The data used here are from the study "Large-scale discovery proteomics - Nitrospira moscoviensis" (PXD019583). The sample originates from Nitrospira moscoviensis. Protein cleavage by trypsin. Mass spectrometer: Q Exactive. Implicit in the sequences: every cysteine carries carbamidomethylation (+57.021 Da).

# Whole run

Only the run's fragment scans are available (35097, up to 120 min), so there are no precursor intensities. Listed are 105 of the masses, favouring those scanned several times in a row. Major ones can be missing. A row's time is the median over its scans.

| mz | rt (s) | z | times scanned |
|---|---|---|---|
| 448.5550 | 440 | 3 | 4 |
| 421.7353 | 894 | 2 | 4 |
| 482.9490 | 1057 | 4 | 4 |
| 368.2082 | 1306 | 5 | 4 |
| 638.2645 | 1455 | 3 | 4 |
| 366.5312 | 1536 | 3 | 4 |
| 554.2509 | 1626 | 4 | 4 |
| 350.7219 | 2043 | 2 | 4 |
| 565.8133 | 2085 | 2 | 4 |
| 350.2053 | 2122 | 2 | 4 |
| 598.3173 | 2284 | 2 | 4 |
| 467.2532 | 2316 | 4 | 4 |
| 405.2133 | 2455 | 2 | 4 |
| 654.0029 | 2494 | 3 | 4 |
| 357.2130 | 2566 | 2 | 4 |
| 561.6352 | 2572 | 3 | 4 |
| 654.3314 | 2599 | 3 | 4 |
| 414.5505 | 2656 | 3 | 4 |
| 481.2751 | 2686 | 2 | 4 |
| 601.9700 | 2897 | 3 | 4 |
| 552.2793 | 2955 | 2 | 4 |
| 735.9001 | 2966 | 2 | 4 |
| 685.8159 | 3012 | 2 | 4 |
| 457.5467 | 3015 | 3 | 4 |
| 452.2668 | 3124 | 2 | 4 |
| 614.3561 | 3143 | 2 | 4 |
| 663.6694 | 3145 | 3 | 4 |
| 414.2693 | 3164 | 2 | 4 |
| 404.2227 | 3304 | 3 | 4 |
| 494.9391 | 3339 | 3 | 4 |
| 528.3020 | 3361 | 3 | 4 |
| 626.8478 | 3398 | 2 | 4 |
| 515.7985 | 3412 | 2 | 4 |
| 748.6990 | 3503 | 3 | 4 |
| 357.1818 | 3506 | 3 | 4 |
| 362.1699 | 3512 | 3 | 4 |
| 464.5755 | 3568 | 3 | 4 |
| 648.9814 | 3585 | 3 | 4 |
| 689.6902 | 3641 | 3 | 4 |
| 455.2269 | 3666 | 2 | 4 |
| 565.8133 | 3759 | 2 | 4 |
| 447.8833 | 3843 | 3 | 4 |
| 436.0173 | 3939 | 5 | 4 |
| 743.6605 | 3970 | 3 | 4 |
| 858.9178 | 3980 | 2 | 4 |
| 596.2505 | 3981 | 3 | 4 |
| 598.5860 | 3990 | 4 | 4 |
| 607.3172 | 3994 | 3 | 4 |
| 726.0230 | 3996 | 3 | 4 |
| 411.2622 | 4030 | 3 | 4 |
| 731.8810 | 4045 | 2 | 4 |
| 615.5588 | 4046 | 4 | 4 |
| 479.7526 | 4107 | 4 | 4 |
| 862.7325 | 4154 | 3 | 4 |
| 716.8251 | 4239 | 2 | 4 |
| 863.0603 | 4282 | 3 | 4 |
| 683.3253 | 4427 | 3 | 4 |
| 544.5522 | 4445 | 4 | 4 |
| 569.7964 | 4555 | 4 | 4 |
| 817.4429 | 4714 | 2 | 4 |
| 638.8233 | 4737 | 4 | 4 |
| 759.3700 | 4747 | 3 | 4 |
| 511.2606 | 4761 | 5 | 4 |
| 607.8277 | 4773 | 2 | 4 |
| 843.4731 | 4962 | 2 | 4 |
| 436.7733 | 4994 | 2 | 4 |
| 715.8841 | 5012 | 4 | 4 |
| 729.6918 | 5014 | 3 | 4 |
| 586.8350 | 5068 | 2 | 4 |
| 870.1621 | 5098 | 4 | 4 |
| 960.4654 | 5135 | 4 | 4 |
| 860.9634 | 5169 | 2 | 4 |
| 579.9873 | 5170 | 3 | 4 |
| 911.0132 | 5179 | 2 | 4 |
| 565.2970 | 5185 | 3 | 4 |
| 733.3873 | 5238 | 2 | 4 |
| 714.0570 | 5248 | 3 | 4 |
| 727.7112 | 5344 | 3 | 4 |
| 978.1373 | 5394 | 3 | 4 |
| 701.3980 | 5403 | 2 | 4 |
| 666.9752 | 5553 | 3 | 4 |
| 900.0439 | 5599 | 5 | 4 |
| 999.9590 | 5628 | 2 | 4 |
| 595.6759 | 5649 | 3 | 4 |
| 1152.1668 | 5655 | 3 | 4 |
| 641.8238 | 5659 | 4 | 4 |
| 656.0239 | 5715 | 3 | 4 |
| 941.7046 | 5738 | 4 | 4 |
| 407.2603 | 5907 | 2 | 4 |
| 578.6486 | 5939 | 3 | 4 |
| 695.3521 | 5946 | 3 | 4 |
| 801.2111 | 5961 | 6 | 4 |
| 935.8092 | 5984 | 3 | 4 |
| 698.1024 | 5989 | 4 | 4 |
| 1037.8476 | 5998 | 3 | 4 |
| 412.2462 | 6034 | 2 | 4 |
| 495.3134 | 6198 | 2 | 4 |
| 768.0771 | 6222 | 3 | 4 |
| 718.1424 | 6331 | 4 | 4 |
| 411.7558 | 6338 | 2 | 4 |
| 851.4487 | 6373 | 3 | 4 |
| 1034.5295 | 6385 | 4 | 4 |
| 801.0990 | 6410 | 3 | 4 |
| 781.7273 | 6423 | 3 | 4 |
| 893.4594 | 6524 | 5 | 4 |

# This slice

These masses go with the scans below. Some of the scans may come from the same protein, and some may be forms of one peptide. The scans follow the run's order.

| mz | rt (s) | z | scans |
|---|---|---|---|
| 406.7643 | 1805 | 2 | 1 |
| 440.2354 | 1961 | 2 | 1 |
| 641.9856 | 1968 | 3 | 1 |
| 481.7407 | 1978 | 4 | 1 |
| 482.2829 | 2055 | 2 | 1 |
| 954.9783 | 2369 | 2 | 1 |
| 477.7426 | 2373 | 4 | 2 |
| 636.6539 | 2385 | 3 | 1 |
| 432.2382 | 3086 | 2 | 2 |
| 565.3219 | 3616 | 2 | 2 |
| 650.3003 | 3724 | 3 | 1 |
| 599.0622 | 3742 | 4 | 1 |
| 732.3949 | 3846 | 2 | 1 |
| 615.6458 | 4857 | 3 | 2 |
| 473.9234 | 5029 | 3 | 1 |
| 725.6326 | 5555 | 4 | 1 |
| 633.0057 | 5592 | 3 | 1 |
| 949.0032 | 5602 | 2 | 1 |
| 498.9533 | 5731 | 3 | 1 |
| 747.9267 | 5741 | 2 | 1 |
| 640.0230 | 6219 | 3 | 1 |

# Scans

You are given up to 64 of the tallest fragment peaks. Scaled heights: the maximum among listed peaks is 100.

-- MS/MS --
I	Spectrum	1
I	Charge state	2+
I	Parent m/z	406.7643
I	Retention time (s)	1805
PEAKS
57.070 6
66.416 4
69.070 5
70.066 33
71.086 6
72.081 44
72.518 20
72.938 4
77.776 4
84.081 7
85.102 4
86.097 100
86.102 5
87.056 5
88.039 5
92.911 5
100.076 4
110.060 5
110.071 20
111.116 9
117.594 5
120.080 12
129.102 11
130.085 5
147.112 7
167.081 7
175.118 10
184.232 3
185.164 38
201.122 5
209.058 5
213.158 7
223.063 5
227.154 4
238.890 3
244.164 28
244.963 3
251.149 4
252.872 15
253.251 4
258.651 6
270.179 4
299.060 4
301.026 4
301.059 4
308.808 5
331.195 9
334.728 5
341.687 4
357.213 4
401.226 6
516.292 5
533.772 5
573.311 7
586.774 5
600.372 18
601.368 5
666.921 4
Proposed peptide: VIGVLSPK - 0.99
Source protein: Putative ABC transporter, permease component, Macrolide export permease protein (macC, A0A0K2G8X1)
Fragment ions:
70.07: Imm-P
72.08: Imm-V
84.08: Imm-K-NH3
86.10: Imm-L/I
129.10: y1-H2O
130.09: y1-NH3
147.11: y1
185.16: a2
201.12: LS internal
213.16: b2
244.16: y2
270.18: b3
331.20: y3
357.21: GVLS internal
600.37: y6

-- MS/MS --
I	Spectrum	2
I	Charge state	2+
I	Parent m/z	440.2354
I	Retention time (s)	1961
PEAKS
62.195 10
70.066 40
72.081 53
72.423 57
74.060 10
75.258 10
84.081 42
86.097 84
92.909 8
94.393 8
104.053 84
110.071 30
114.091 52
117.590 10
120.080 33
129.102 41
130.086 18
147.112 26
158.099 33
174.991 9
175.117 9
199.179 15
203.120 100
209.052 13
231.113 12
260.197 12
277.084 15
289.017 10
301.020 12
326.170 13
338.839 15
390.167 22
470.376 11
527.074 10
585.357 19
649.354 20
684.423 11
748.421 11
Proposed peptide: MVM[+15.9949]ELLK - 0.95
Source protein: Dihydroxy-acid dehydratase (ilvD, A0A0K2GGT9)
Fragment ions:
72.08: Imm-V
84.08: Imm-K-NH3
86.10: Imm-L/I
104.05: Imm-M
129.10: y1-H2O
130.09: y1-NH3
147.11: y1
203.12: a2
231.11: b2
260.20: y2
277.08: M[+15.9949]E internal
390.17: M[+15.9949]EL internal
585.36: y5-CH4SO
649.35: y5
684.42: y6-CH4SO
748.42: y6

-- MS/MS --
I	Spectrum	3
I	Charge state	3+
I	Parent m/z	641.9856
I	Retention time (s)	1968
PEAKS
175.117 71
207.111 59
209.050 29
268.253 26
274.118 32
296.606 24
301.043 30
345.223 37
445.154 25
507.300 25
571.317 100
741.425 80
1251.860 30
Proposed peptide: FSGATHGLM[+15.9949]AGHVAPEAVR - 0.60
Source protein: Dihydroxy-acid dehydratase (ilvD, A0A0K2GGT9), if the peptide is right
Fragment ions:
175.12: y1
207.11: a2
274.12: b3-H2O
345.22: y3
571.32: y5
741.43: y7

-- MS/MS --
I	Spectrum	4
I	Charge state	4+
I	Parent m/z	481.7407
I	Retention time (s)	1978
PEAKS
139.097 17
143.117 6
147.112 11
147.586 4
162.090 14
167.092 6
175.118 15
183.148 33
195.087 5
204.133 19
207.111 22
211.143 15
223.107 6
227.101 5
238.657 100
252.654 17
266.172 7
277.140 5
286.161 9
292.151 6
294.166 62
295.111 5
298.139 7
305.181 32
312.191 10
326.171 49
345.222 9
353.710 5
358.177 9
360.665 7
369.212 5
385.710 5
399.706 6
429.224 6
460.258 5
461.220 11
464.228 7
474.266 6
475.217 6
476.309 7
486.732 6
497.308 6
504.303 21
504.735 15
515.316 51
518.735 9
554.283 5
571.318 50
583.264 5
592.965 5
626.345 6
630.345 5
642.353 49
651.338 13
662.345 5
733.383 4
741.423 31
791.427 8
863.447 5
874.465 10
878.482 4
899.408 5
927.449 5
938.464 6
Proposed peptide: FSGATHGLM[+15.9949]AGHVAPEAVR - 0.99
Source protein: Dihydroxy-acid dehydratase (ilvD, A0A0K2GGT9)
Fragment ions:
175.12: y1
207.11: a2
286.16: y5 2+
298.14: APE internal
345.22: y3
474.27: y4
554.28: y5-NH3
571.32: y5
583.26: b6-H2O
592.97: y18 3+
630.35: y13-CH4SO 2+
642.35: y6
662.35: y13 2+
741.42: y7
878.48: y8
Probably co-isolated: RHPIM[+15.9949]FEPLTGK, charge 3, m/z 481.26; its peaks: y1 147.11, y2 204.13, b2 294.17, y3 305.18, b4 504.30, y5 515.32, b5 651.34, y7 791.43, b7 927.45, y8 938.46

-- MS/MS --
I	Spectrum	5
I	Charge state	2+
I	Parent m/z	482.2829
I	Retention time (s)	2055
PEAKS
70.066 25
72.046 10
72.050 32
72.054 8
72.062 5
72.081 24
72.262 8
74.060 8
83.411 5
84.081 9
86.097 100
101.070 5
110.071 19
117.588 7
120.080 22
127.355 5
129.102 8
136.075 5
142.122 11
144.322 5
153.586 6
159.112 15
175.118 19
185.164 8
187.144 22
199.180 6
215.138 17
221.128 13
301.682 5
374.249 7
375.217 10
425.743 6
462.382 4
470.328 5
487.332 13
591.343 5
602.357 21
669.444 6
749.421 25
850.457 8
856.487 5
Proposed peptide: ITFDIAKR - 0.99
Source protein: Dihydroxy-acid dehydratase (ilvD, A0A0K2GGT9)
Fragment ions:
74.06: Imm-T
84.08: Imm-K-NH3
86.10: Imm-L/I
120.08: Imm-F
175.12: y1
187.14: a2
215.14: b2
301.68: y5 2+
374.25: y3
375.22: y6 2+
425.74: y7 2+
487.33: y4
602.36: y5
749.42: y6

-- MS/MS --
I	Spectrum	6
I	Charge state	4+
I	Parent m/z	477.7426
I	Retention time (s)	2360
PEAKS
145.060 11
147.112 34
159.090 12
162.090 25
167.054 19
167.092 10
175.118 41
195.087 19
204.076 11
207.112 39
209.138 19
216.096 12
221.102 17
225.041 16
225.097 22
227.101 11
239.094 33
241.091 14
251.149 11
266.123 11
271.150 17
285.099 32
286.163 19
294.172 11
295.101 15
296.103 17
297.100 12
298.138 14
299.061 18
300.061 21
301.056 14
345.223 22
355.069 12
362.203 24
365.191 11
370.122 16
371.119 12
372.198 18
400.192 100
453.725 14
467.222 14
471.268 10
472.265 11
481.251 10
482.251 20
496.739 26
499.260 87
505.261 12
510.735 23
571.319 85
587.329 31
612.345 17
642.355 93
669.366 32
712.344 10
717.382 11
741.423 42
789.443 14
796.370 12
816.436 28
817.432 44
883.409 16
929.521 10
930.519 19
Relative to scan 4, the neutral mass is about 15.99 Da lighter. Shared peaks include scan 4's y1, y3, y5, y5 2+, y6 and y7.
Proposed peptide: FSGATHGLMAGHVAPEAVR - 0.90
Source protein: Dihydroxy-acid dehydratase (ilvD, A0A0K2GGT9)
Fragment ions:
175.12: y1
207.11: a2
216.10: SGA internal
266.12: AGH internal
286.16: y5 2+
298.14: APE internal
345.22: y3
365.19: AGHV internal
482.25: y14 3+
571.32: y5
642.36: y6
741.42: y7
Probably co-isolated: RNEVLGFLHSQK, charge 3, m/z 476.60; its peaks: y1 147.11, b2 271.15, y3 362.20, b3 400.19, b4 499.26, b5 612.35, b6 669.37, b7 816.44, b8 929.52

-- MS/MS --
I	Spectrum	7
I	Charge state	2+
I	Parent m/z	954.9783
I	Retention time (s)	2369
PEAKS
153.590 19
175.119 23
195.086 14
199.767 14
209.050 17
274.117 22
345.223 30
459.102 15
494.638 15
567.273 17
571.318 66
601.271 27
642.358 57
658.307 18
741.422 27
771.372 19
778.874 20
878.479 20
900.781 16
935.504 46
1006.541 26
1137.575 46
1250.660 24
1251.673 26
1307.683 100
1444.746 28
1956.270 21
Proposed peptide: FSGATHGLMAGHVAPEAVR with an M+1 precursor - 0.99
Source protein: Dihydroxy-acid dehydratase (ilvD, A0A0K2GGT9)
Fragment ions:
175.12: y1
195.09: HG internal
274.12: b3-H2O
345.22: y3
571.32: y5
601.27: b6
642.36: y6
741.42: y7
771.37: b8
878.48: y8
935.50: y9
1006.54: y10
1137.58: y11
1250.66: y12
1251.67: y12 13C
1307.68: y13
1444.75: y14

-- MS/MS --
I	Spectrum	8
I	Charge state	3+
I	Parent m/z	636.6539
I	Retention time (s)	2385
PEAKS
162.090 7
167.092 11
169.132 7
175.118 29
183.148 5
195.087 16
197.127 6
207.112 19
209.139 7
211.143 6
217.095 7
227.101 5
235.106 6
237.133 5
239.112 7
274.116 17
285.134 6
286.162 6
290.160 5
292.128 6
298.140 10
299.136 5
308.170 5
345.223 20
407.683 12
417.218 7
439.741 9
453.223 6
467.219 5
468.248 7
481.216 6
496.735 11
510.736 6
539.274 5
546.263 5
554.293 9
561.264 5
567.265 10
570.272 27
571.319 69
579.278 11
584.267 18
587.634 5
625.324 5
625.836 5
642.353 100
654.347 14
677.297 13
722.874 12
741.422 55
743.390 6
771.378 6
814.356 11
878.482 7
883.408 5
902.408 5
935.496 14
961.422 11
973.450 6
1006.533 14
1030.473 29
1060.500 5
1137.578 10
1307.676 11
The same neutral mass as scan 6, at another charge and at about the same time. Recurring here: scan 6's y1, y3, y5, y5 2+, y6 and y7.
Proposed peptide: FSGATHGLMAGHVAPEAVR - 0.99
Source protein: Dihydroxy-acid dehydratase (ilvD, A0A0K2GGT9)
Fragment ions:
167.09: HG-CO internal
175.12: y1
195.09: HG internal
207.11: a2
209.14: HV-CO internal
217.10: b2-H2O
227.10: PE internal
235.11: b2
237.13: HV internal
239.11: TH internal
274.12: b3-H2O
286.16: y5 2+
292.13: b3
298.14: APE internal
308.17: HGL internal
345.22: y3
439.74: y8 2+
468.25: y9 2+
554.29: y5-NH3
571.32: y5
584.27: b12 2+
587.63: y18 3+
625.32: y6-NH3
625.84: y12 2+
642.35: y6
654.35: y13 2+
722.87: y14 2+
741.42: y7
771.38: b8
878.48: y8
902.41: b9
935.50: y9
973.45: b10
1006.53: y10
1030.47: b11
1137.58: y11
1307.68: y13

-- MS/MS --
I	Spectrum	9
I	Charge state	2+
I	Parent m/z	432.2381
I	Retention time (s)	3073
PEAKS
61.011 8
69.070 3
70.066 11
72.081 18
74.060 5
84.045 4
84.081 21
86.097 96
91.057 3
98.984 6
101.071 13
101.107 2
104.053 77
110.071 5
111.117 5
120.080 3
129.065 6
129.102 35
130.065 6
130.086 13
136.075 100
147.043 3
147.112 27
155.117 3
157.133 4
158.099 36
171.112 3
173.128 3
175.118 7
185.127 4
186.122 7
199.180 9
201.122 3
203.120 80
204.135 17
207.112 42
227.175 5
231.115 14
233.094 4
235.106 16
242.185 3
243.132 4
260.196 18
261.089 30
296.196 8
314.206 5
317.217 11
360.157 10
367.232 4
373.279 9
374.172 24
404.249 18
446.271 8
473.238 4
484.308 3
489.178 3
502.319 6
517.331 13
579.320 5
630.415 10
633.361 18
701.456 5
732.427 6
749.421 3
Relative to scan 2, the neutral mass is about 15.99 Da lighter. Recurring here: that scan's b2, y1 and y2. Shifted by that mass: that scan's y5 to 633.36, y6 to 732.43.
Proposed peptide: MVMELLK - 0.99
Source protein: Dihydroxy-acid dehydratase (ilvD, A0A0K2GGT9)
Fragment ions:
72.08: Imm-V
84.05: Imm-E-H2O
84.08: Imm-K-NH3
86.10: Imm-L/I
101.11: Imm-K
104.05: Imm-M
129.10: y1-H2O
130.09: y1-NH3
147.11: y1
199.18: LL-CO internal
203.12: a2
227.18: LL internal
231.12: b2
233.09: ME-CO internal
242.19: y2-H2O
243.13: EL internal
260.20: y2
261.09: ME internal
360.16: VME internal
373.28: y3
374.17: MEL internal
473.24: VMEL internal
484.31: y4-H2O
502.32: y4
633.36: y5
732.43: y6
Probably co-isolated: YAILSLGK, charge 2, m/z 432.76; its peaks: y2 204.14, b2 235.11, y3 317.22, y4 404.25, y5 517.33, y6 630.42, y7 701.46

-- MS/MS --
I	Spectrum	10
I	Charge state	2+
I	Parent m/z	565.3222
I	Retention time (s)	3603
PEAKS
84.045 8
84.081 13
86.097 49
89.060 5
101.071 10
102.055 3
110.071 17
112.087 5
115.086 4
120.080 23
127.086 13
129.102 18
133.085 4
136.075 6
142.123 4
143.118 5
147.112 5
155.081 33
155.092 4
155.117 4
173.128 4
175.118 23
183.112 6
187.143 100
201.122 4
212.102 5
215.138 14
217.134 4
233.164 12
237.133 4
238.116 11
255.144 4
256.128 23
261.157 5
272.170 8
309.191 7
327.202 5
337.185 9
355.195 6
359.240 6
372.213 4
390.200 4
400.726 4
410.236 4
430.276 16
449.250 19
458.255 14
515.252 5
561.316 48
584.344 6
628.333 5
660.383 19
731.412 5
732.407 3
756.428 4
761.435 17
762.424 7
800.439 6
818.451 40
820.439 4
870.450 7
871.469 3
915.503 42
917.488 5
Proposed peptide: TIPGTVMALAR - 0.99
Source protein: Dihydroxy-acid dehydratase (ilvD, A0A0K2GGT9)
Fragment ions:
86.10: Imm-L/I
112.09: Imm-R-NH3
127.09: PG-CO internal
155.08: PG internal
173.13: TV-CO internal
175.12: y1
183.11: TV-H2O internal
187.14: a2
201.12: TV internal
215.14: b2
238.12: PGT-H2O internal
256.13: PGT internal
355.20: PGTV internal
359.24: y3
372.21: y7-H2O 2+
400.73: y8-H2O 2+
430.28: y4
449.25: y9-H2O 2+
458.26: y9 2+
561.32: y5
660.38: y6
761.44: y7
800.44: y8-H2O
818.45: y8
915.50: y9

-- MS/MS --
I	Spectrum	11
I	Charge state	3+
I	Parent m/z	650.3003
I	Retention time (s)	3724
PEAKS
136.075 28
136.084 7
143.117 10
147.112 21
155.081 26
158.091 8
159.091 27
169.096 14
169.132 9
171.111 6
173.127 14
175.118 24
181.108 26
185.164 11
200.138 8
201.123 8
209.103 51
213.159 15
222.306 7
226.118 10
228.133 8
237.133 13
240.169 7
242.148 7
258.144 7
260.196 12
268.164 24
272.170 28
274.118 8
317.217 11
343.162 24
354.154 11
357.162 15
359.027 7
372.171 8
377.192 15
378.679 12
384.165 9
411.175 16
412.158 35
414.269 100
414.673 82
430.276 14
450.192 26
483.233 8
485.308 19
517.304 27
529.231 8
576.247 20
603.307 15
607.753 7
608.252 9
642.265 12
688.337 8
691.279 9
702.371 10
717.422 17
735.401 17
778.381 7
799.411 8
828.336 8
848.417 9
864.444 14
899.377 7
Proposed peptide: HAYFGHDAWESYAPGLK - 0.99
Source protein: NADH:ubiquinone reductase (non-electrogenic) (ndh, A0A0K2GB79)
Fragment ions:
136.08: Imm-Y
143.12: GL-CO internal
147.11: y1
155.08: PG internal
159.09: Imm-W
169.10: AP internal
171.11: GL internal
181.11: a2
209.10: b2
226.12: APG internal
260.20: y2
268.16: PGL internal
317.22: y3
354.15: b3-H2O
357.16: b6 2+
372.17: b3
414.27: y4
414.67: b7 2+
450.19: b8 2+
485.31: y5
607.75: b10 2+
608.25: b10 2+ 13C
642.27: b11-H2O 2+
735.40: y7
828.34: b7
864.44: y8
899.38: b8

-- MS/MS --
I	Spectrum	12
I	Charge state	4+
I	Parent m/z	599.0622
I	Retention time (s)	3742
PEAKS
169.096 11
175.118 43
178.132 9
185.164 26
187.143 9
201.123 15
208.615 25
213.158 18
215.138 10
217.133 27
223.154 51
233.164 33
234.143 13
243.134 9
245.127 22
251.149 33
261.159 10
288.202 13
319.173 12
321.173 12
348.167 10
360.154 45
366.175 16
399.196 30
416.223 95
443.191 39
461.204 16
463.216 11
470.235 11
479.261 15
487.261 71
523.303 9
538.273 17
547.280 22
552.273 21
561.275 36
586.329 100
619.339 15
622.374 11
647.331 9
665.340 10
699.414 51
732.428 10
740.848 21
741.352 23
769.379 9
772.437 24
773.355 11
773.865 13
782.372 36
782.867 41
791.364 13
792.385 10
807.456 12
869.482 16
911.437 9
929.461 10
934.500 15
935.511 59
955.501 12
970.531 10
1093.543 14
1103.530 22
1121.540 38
Proposed peptide: EVHLHHDGPVPFDTLIVAPGSR - 0.99
Source protein: NADH:ubiquinone reductase (non-electrogenic) (ndh, A0A0K2GB79)
Fragment ions:
169.10: AP internal
175.12: y1
185.16: IV-CO internal
187.14: TL-CO internal
201.12: a2
208.62: y4 2+
213.16: IV internal
215.14: TL internal
223.15: HL-CO internal
245.13: y2-NH3
251.15: HL internal
319.17: y3
348.17: b3-H2O
360.15: PFD internal
366.18: b3
399.20: y4-NH3
416.22: y4
461.20: PFDT internal
463.22: b8 2+
470.24: y5-NH3
479.26: b4
487.26: y5
552.27: b10-H2O 2+
561.28: b10 2+
586.33: y6
699.41: y7
740.85: b13 2+
741.35: b13 2+ 13C
782.37: b14-H2O 2+
782.87: b14-H2O 2+ 13C
791.36: b14 2+
1093.54: a10
1103.53: b10-H2O
1121.54: b10

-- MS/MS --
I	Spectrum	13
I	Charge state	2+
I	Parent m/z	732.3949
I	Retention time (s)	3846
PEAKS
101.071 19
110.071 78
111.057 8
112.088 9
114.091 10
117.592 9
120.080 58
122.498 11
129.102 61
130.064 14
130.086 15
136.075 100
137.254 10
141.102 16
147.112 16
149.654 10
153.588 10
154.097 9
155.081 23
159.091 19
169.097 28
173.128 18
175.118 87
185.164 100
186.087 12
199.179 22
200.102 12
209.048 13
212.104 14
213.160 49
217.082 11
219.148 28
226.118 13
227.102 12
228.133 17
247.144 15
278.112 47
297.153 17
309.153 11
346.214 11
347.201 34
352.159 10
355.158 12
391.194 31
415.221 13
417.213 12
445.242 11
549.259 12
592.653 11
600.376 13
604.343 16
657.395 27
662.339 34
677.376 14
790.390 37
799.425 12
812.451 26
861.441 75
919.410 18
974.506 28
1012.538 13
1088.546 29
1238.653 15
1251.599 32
Proposed peptide: VIYNLAQLSDTAR - 0.99
Source protein: NADH:ubiquinone reductase (non-electrogenic) (ndh, A0A0K2GB79)
Fragment ions:
101.07: Imm-Q
112.09: Imm-R-NH3
136.08: Imm-Y
175.12: y1
185.16: a2
213.16: b2
347.20: y3
391.19: IYN internal
549.26: y5
662.34: y6
790.39: y7
861.44: y8
974.51: y9
1088.55: y10

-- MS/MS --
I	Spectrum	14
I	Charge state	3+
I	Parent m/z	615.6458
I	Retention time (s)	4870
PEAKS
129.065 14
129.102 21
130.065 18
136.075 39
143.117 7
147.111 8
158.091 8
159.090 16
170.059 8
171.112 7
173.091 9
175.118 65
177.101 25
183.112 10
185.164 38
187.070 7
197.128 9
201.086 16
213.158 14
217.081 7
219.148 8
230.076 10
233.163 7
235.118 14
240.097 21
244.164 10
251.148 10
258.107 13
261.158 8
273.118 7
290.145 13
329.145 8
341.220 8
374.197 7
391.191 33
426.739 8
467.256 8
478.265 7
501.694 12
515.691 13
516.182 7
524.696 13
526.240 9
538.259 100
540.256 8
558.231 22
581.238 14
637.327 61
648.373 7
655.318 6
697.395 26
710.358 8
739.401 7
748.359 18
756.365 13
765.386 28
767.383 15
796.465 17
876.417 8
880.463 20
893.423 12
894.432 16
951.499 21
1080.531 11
Proposed peptide: GFSPHLAGLAEQVFTDR - 0.99
Source protein: Putative Oligoendopeptidase F (NITMOv2_3603, A0A0K2GGB6)
Fragment ions:
129.07: AG internal
143.12: GL-CO internal
158.09: y1-NH3
171.11: GL internal
173.09: AE-CO internal
175.12: y1
177.10: a2
201.09: AE internal
217.08: TD internal
235.12: PH internal
240.10: EQ-H2O internal
251.15: HL internal
258.11: EQ internal
273.12: y2-NH3
290.15: y2
329.15: AEQ internal
391.19: y3
526.24: b5
538.26: y4
637.33: y5
710.36: b7
748.36: y6-NH3
765.39: y6
767.38: b8
876.42: y7-H2O
880.46: b9
894.43: y7
951.50: b10

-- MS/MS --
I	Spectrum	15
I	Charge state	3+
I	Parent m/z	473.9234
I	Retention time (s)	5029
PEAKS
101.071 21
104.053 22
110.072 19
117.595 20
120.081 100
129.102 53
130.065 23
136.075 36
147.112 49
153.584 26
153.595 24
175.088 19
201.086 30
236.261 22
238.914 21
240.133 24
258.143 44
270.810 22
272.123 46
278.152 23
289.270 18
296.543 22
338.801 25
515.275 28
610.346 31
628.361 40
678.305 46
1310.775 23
Proposed peptide: no peptide assigned

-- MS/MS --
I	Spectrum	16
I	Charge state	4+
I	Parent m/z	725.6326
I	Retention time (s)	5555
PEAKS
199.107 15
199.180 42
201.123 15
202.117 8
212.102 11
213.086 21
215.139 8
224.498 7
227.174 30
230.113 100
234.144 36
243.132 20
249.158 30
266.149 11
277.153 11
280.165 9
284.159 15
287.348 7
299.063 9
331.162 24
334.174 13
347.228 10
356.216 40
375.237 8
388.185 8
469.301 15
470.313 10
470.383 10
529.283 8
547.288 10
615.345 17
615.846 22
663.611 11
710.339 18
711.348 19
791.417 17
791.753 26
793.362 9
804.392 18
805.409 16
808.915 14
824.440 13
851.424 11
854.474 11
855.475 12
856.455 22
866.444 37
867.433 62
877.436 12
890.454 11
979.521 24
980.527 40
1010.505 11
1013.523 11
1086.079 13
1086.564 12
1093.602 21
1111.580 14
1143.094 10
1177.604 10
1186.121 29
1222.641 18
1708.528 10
Proposed peptide: TQTPVSILLVDDDRDNRDLLAEALSK with an M+2 precursor - 0.60; or TQTPVSILLVDDDRDN[+0.9840]RDLLAEALSK with an M+1 precursor - 0.25
The extra dalton could be deamidation or an isotope peak.
Source protein: Acetoacetate metabolism regulatory protein AtoC (atoC, A0A0K2GEA7)
Fragment ions for the first candidate:
201.12: y4-NH3 2+
202.12: a2
212.10: b2-H2O
213.09: b2-NH3
230.11: b2
234.14: y2
266.15: PVS-H2O internal
284.16: PVS internal
331.16: b3
347.23: y3
615.35: y11 2+
615.85: y11 2+ 13C
856.46: y23 3+
1177.60: y21-NH3 2+
1186.12: y21 2+

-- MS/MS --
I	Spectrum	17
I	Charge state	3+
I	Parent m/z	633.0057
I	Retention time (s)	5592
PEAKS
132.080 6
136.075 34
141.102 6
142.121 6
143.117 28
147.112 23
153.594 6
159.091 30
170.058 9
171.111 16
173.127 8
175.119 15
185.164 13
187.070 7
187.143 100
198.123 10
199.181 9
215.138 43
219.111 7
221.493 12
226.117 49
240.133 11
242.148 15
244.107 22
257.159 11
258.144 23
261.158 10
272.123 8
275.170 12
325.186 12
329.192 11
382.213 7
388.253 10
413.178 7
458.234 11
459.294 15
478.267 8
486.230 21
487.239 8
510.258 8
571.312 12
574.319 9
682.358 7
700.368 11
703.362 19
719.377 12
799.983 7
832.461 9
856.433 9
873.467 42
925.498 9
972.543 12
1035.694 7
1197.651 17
Proposed peptide: TLLGWEPQVGLEDALQK - 0.99
Source protein: UDP-glucuronate decarboxylase (Uxs, A0A0K2GFL2)
Fragment ions:
143.12: LG-CO internal
147.11: y1
159.09: Imm-W
171.11: LG internal
187.07: DA internal
187.14: a2
198.12: PQ-CO internal
215.14: b2
226.12: PQ internal
242.15: LQ internal
244.11: GW internal
257.16: y2-H2O
258.14: y2-NH3
275.17: y2
325.19: PQV internal
388.25: y3
413.18: WEP internal
459.29: y4
478.27: y9-NH3 2+
574.32: y5
682.36: b6-H2O
700.37: b6
703.36: y6
856.43: y8-NH3
873.47: y8
972.54: y9
1197.65: y11

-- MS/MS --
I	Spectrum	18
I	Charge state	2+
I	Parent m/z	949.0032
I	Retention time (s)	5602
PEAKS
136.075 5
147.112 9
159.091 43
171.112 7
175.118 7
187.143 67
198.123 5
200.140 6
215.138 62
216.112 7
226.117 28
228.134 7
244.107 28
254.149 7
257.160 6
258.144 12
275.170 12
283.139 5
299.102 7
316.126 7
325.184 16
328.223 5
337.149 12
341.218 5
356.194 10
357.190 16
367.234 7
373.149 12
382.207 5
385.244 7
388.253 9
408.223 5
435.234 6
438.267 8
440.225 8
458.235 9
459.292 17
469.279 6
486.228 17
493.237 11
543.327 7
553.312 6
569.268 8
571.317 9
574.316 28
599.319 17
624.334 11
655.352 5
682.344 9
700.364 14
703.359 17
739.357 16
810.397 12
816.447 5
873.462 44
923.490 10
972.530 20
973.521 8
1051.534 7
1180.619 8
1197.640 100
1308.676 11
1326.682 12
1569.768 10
Same neutral mass as scan 17, at another charge and at about the same time. Recurring here: scan 17's y2, y3, y4, y5, y6, y8, y9 and y11.
Proposed peptide: TLLGWEPQVGLEDALQK - 0.99
Source protein: UDP-glucuronate decarboxylase (Uxs, A0A0K2GFL2)
Fragment ions:
147.11: y1
159.09: Imm-W
171.11: LG internal
187.14: a2
198.12: PQ-CO internal
200.14: QV-CO internal
215.14: b2
216.11: GW-CO internal
226.12: PQ internal
228.13: QV internal
244.11: GW internal
257.16: y2-H2O
258.14: y2-NH3
275.17: y2
316.13: WE internal
325.18: PQV internal
328.22: b3
357.19: LGW internal
367.23: b4-H2O
373.15: GWE internal
382.21: PQVG internal
385.24: b4
388.25: y3
459.29: y4
543.33: a5
553.31: b5-H2O
571.32: b5
574.32: y5
599.32: y11 2+
624.33: PQVGLE internal
682.34: b6-H2O
700.36: b6
703.36: y6
816.45: y7
873.46: y8
972.53: y9
1180.62: y11-NH3
1197.64: y11
1308.68: y12-H2O
1326.68: y12
1569.77: y14

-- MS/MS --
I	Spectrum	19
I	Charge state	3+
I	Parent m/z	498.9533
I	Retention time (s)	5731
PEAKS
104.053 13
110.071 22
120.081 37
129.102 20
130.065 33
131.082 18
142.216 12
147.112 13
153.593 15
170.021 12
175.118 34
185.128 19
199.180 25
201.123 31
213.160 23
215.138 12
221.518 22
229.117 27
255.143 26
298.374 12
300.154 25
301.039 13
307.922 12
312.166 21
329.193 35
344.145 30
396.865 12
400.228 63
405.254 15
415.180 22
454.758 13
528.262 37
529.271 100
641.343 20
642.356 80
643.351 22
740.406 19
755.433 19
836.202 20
Proposed peptide: LDDLAIVLIEAGPR - 0.99
Source protein: NADH:ubiquinone reductase (non-electrogenic) (ndh, A0A0K2GB79)
Fragment ions:
175.12: y1
185.13: LA internal
201.12: a2
213.16: IV internal
229.12: b2
255.14: y2-NH3
300.15: DLA internal
312.17: y3-NH3
329.19: y3
344.15: b3
400.23: y4
415.18: DDLA internal
528.26: b5
529.27: y5
641.34: b6
642.36: y6
740.41: b7
755.43: y7

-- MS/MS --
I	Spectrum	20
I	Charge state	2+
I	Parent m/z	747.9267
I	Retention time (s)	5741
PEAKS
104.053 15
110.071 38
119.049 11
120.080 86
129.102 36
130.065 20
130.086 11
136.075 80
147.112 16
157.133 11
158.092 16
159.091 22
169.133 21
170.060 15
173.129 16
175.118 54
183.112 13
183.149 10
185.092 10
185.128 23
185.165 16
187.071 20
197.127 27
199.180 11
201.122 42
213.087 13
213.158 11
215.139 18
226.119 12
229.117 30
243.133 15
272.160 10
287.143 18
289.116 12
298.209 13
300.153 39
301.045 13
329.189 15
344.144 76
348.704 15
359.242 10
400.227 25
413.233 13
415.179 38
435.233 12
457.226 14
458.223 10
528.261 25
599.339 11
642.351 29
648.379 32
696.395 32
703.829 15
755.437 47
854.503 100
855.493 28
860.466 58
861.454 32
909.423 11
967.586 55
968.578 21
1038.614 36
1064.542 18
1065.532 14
The same neutral mass as scan 19, at another charge and at about the same time. The peaks in common include that scan's b2, b3, b5, y1, y3, y4, y6 and y7.
Proposed peptide: LDDLAIVLIEAGPR - 0.99
Source protein: NADH:ubiquinone reductase (non-electrogenic) (ndh, A0A0K2GB79)
Fragment ions:
158.09: y1-NH3
175.12: y1
201.12: a2
229.12: b2
298.21: LAI internal
300.15: DLA internal
329.19: y3
344.14: b3
400.23: y4
413.23: DLAI internal
415.18: DDLA internal
457.23: b4
528.26: b5
642.35: y6
755.44: y7
854.50: y8
967.59: y9
1038.61: y10

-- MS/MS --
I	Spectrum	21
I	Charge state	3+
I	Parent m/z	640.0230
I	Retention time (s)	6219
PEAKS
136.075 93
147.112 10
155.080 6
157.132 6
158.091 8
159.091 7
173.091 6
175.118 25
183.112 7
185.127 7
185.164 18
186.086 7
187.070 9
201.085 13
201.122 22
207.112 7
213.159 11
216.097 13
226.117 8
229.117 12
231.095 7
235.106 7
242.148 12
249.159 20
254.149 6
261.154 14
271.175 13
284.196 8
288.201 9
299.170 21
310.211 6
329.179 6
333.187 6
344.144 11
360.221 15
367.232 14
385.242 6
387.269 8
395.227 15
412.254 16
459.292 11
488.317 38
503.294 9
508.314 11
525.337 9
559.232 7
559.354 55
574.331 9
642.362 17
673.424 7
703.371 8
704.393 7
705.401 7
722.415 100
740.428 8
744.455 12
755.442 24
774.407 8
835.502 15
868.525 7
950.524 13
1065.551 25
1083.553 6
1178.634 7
Proposed peptide: QGLLLSQLDDIYATVLR - 0.99
Source protein: Putative Oligoendopeptidase F (NITMOv2_3603, A0A0K2GGB6)
Fragment ions:
136.08: Imm-Y
155.08: AT-H2O internal
158.09: a2
173.09: AT internal
175.12: y1
183.11: LS-H2O internal
185.16: VL-CO internal
186.09: b2
201.12: LS internal
207.11: YA-CO internal
213.16: VL internal
216.10: SQ internal
229.12: LD internal
235.11: YA internal
242.15: QL internal
271.18: a3
284.20: GLL internal
288.20: y2
299.17: b3
329.18: LSQ internal
344.14: LDD internal
385.24: ATVL internal
387.27: y3
395.23: b4-NH3
412.25: b4
488.32: y4
508.31: b5-NH3
525.34: b5
559.35: y5
722.42: y6
740.43: b7
835.50: y7
950.52: y8
1065.55: y9
1083.55: b10
1178.63: y10

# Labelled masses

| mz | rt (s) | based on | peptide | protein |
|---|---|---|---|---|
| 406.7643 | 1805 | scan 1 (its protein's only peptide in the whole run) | VIGVLSPK | macC (rests on one peptide) |
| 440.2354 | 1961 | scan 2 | MVM[+15.9949]ELLK | ilvD |
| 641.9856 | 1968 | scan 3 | FSGATHGLM[+15.9949]AGHVAPEAVR (uncertain) | ilvD, if the peptide is right |
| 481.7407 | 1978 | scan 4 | FSGATHGLM[+15.9949]AGHVAPEAVR | ilvD |
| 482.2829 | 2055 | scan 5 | ITFDIAKR | ilvD |
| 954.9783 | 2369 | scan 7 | FSGATHGLMAGHVAPEAVR with an M+1 precursor | ilvD |
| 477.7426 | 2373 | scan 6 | FSGATHGLMAGHVAPEAVR | ilvD |
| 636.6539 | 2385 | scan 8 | FSGATHGLMAGHVAPEAVR | ilvD |
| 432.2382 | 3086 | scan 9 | MVMELLK | ilvD |
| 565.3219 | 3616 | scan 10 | TIPGTVMALAR | ilvD |
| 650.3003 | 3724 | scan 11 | HAYFGHDAWESYAPGLK | ndh |
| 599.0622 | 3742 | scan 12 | EVHLHHDGPVPFDTLIVAPGSR | ndh |
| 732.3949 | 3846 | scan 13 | VIYNLAQLSDTAR | ndh |
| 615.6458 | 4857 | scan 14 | GFSPHLAGLAEQVFTDR | Putative Oligoendopeptidase F (A0A0K2GGB6) |
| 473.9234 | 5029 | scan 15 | unlabelled | - |
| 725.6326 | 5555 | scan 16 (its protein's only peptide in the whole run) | TQTPVSILLVDDDRDNRDLLAEALSK with an M+2 precursor (uncertain) | atoC (rests on one peptide) |
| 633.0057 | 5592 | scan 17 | TLLGWEPQVGLEDALQK | Uxs |
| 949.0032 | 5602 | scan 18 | TLLGWEPQVGLEDALQK | Uxs |
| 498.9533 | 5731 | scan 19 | LDDLAIVLIEAGPR | ndh |
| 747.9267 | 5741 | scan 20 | LDDLAIVLIEAGPR | ndh |
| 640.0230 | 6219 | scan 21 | QGLLLSQLDDIYATVLR | Putative Oligoendopeptidase F (A0A0K2GGB6) |

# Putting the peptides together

- Scans 2, 4, 5, 6, 7, 8, 9 and 10: 4 peptides of Dihydroxy-acid dehydratase (ilvD, A0A0K2GGT9). These scans cover residues 128-138, 240-246, 472-490 and 503-510 of its 557 residues. Scan 3 may belong here too.
- Scans 11, 12, 13, 19 and 20: 4 peptides of NADH:ubiquinone reductase (non-electrogenic) (ndh, A0A0K2GB79). These scans cover residues 85-123, 184-197 and 401-413 of its 418 residues.
- Scans 14 and 21: 2 peptides of Putative Oligoendopeptidase F (NITMOv2_3603, A0A0K2GGB6). These scans cover residues 337-353 and 448-464 of its 603 residues.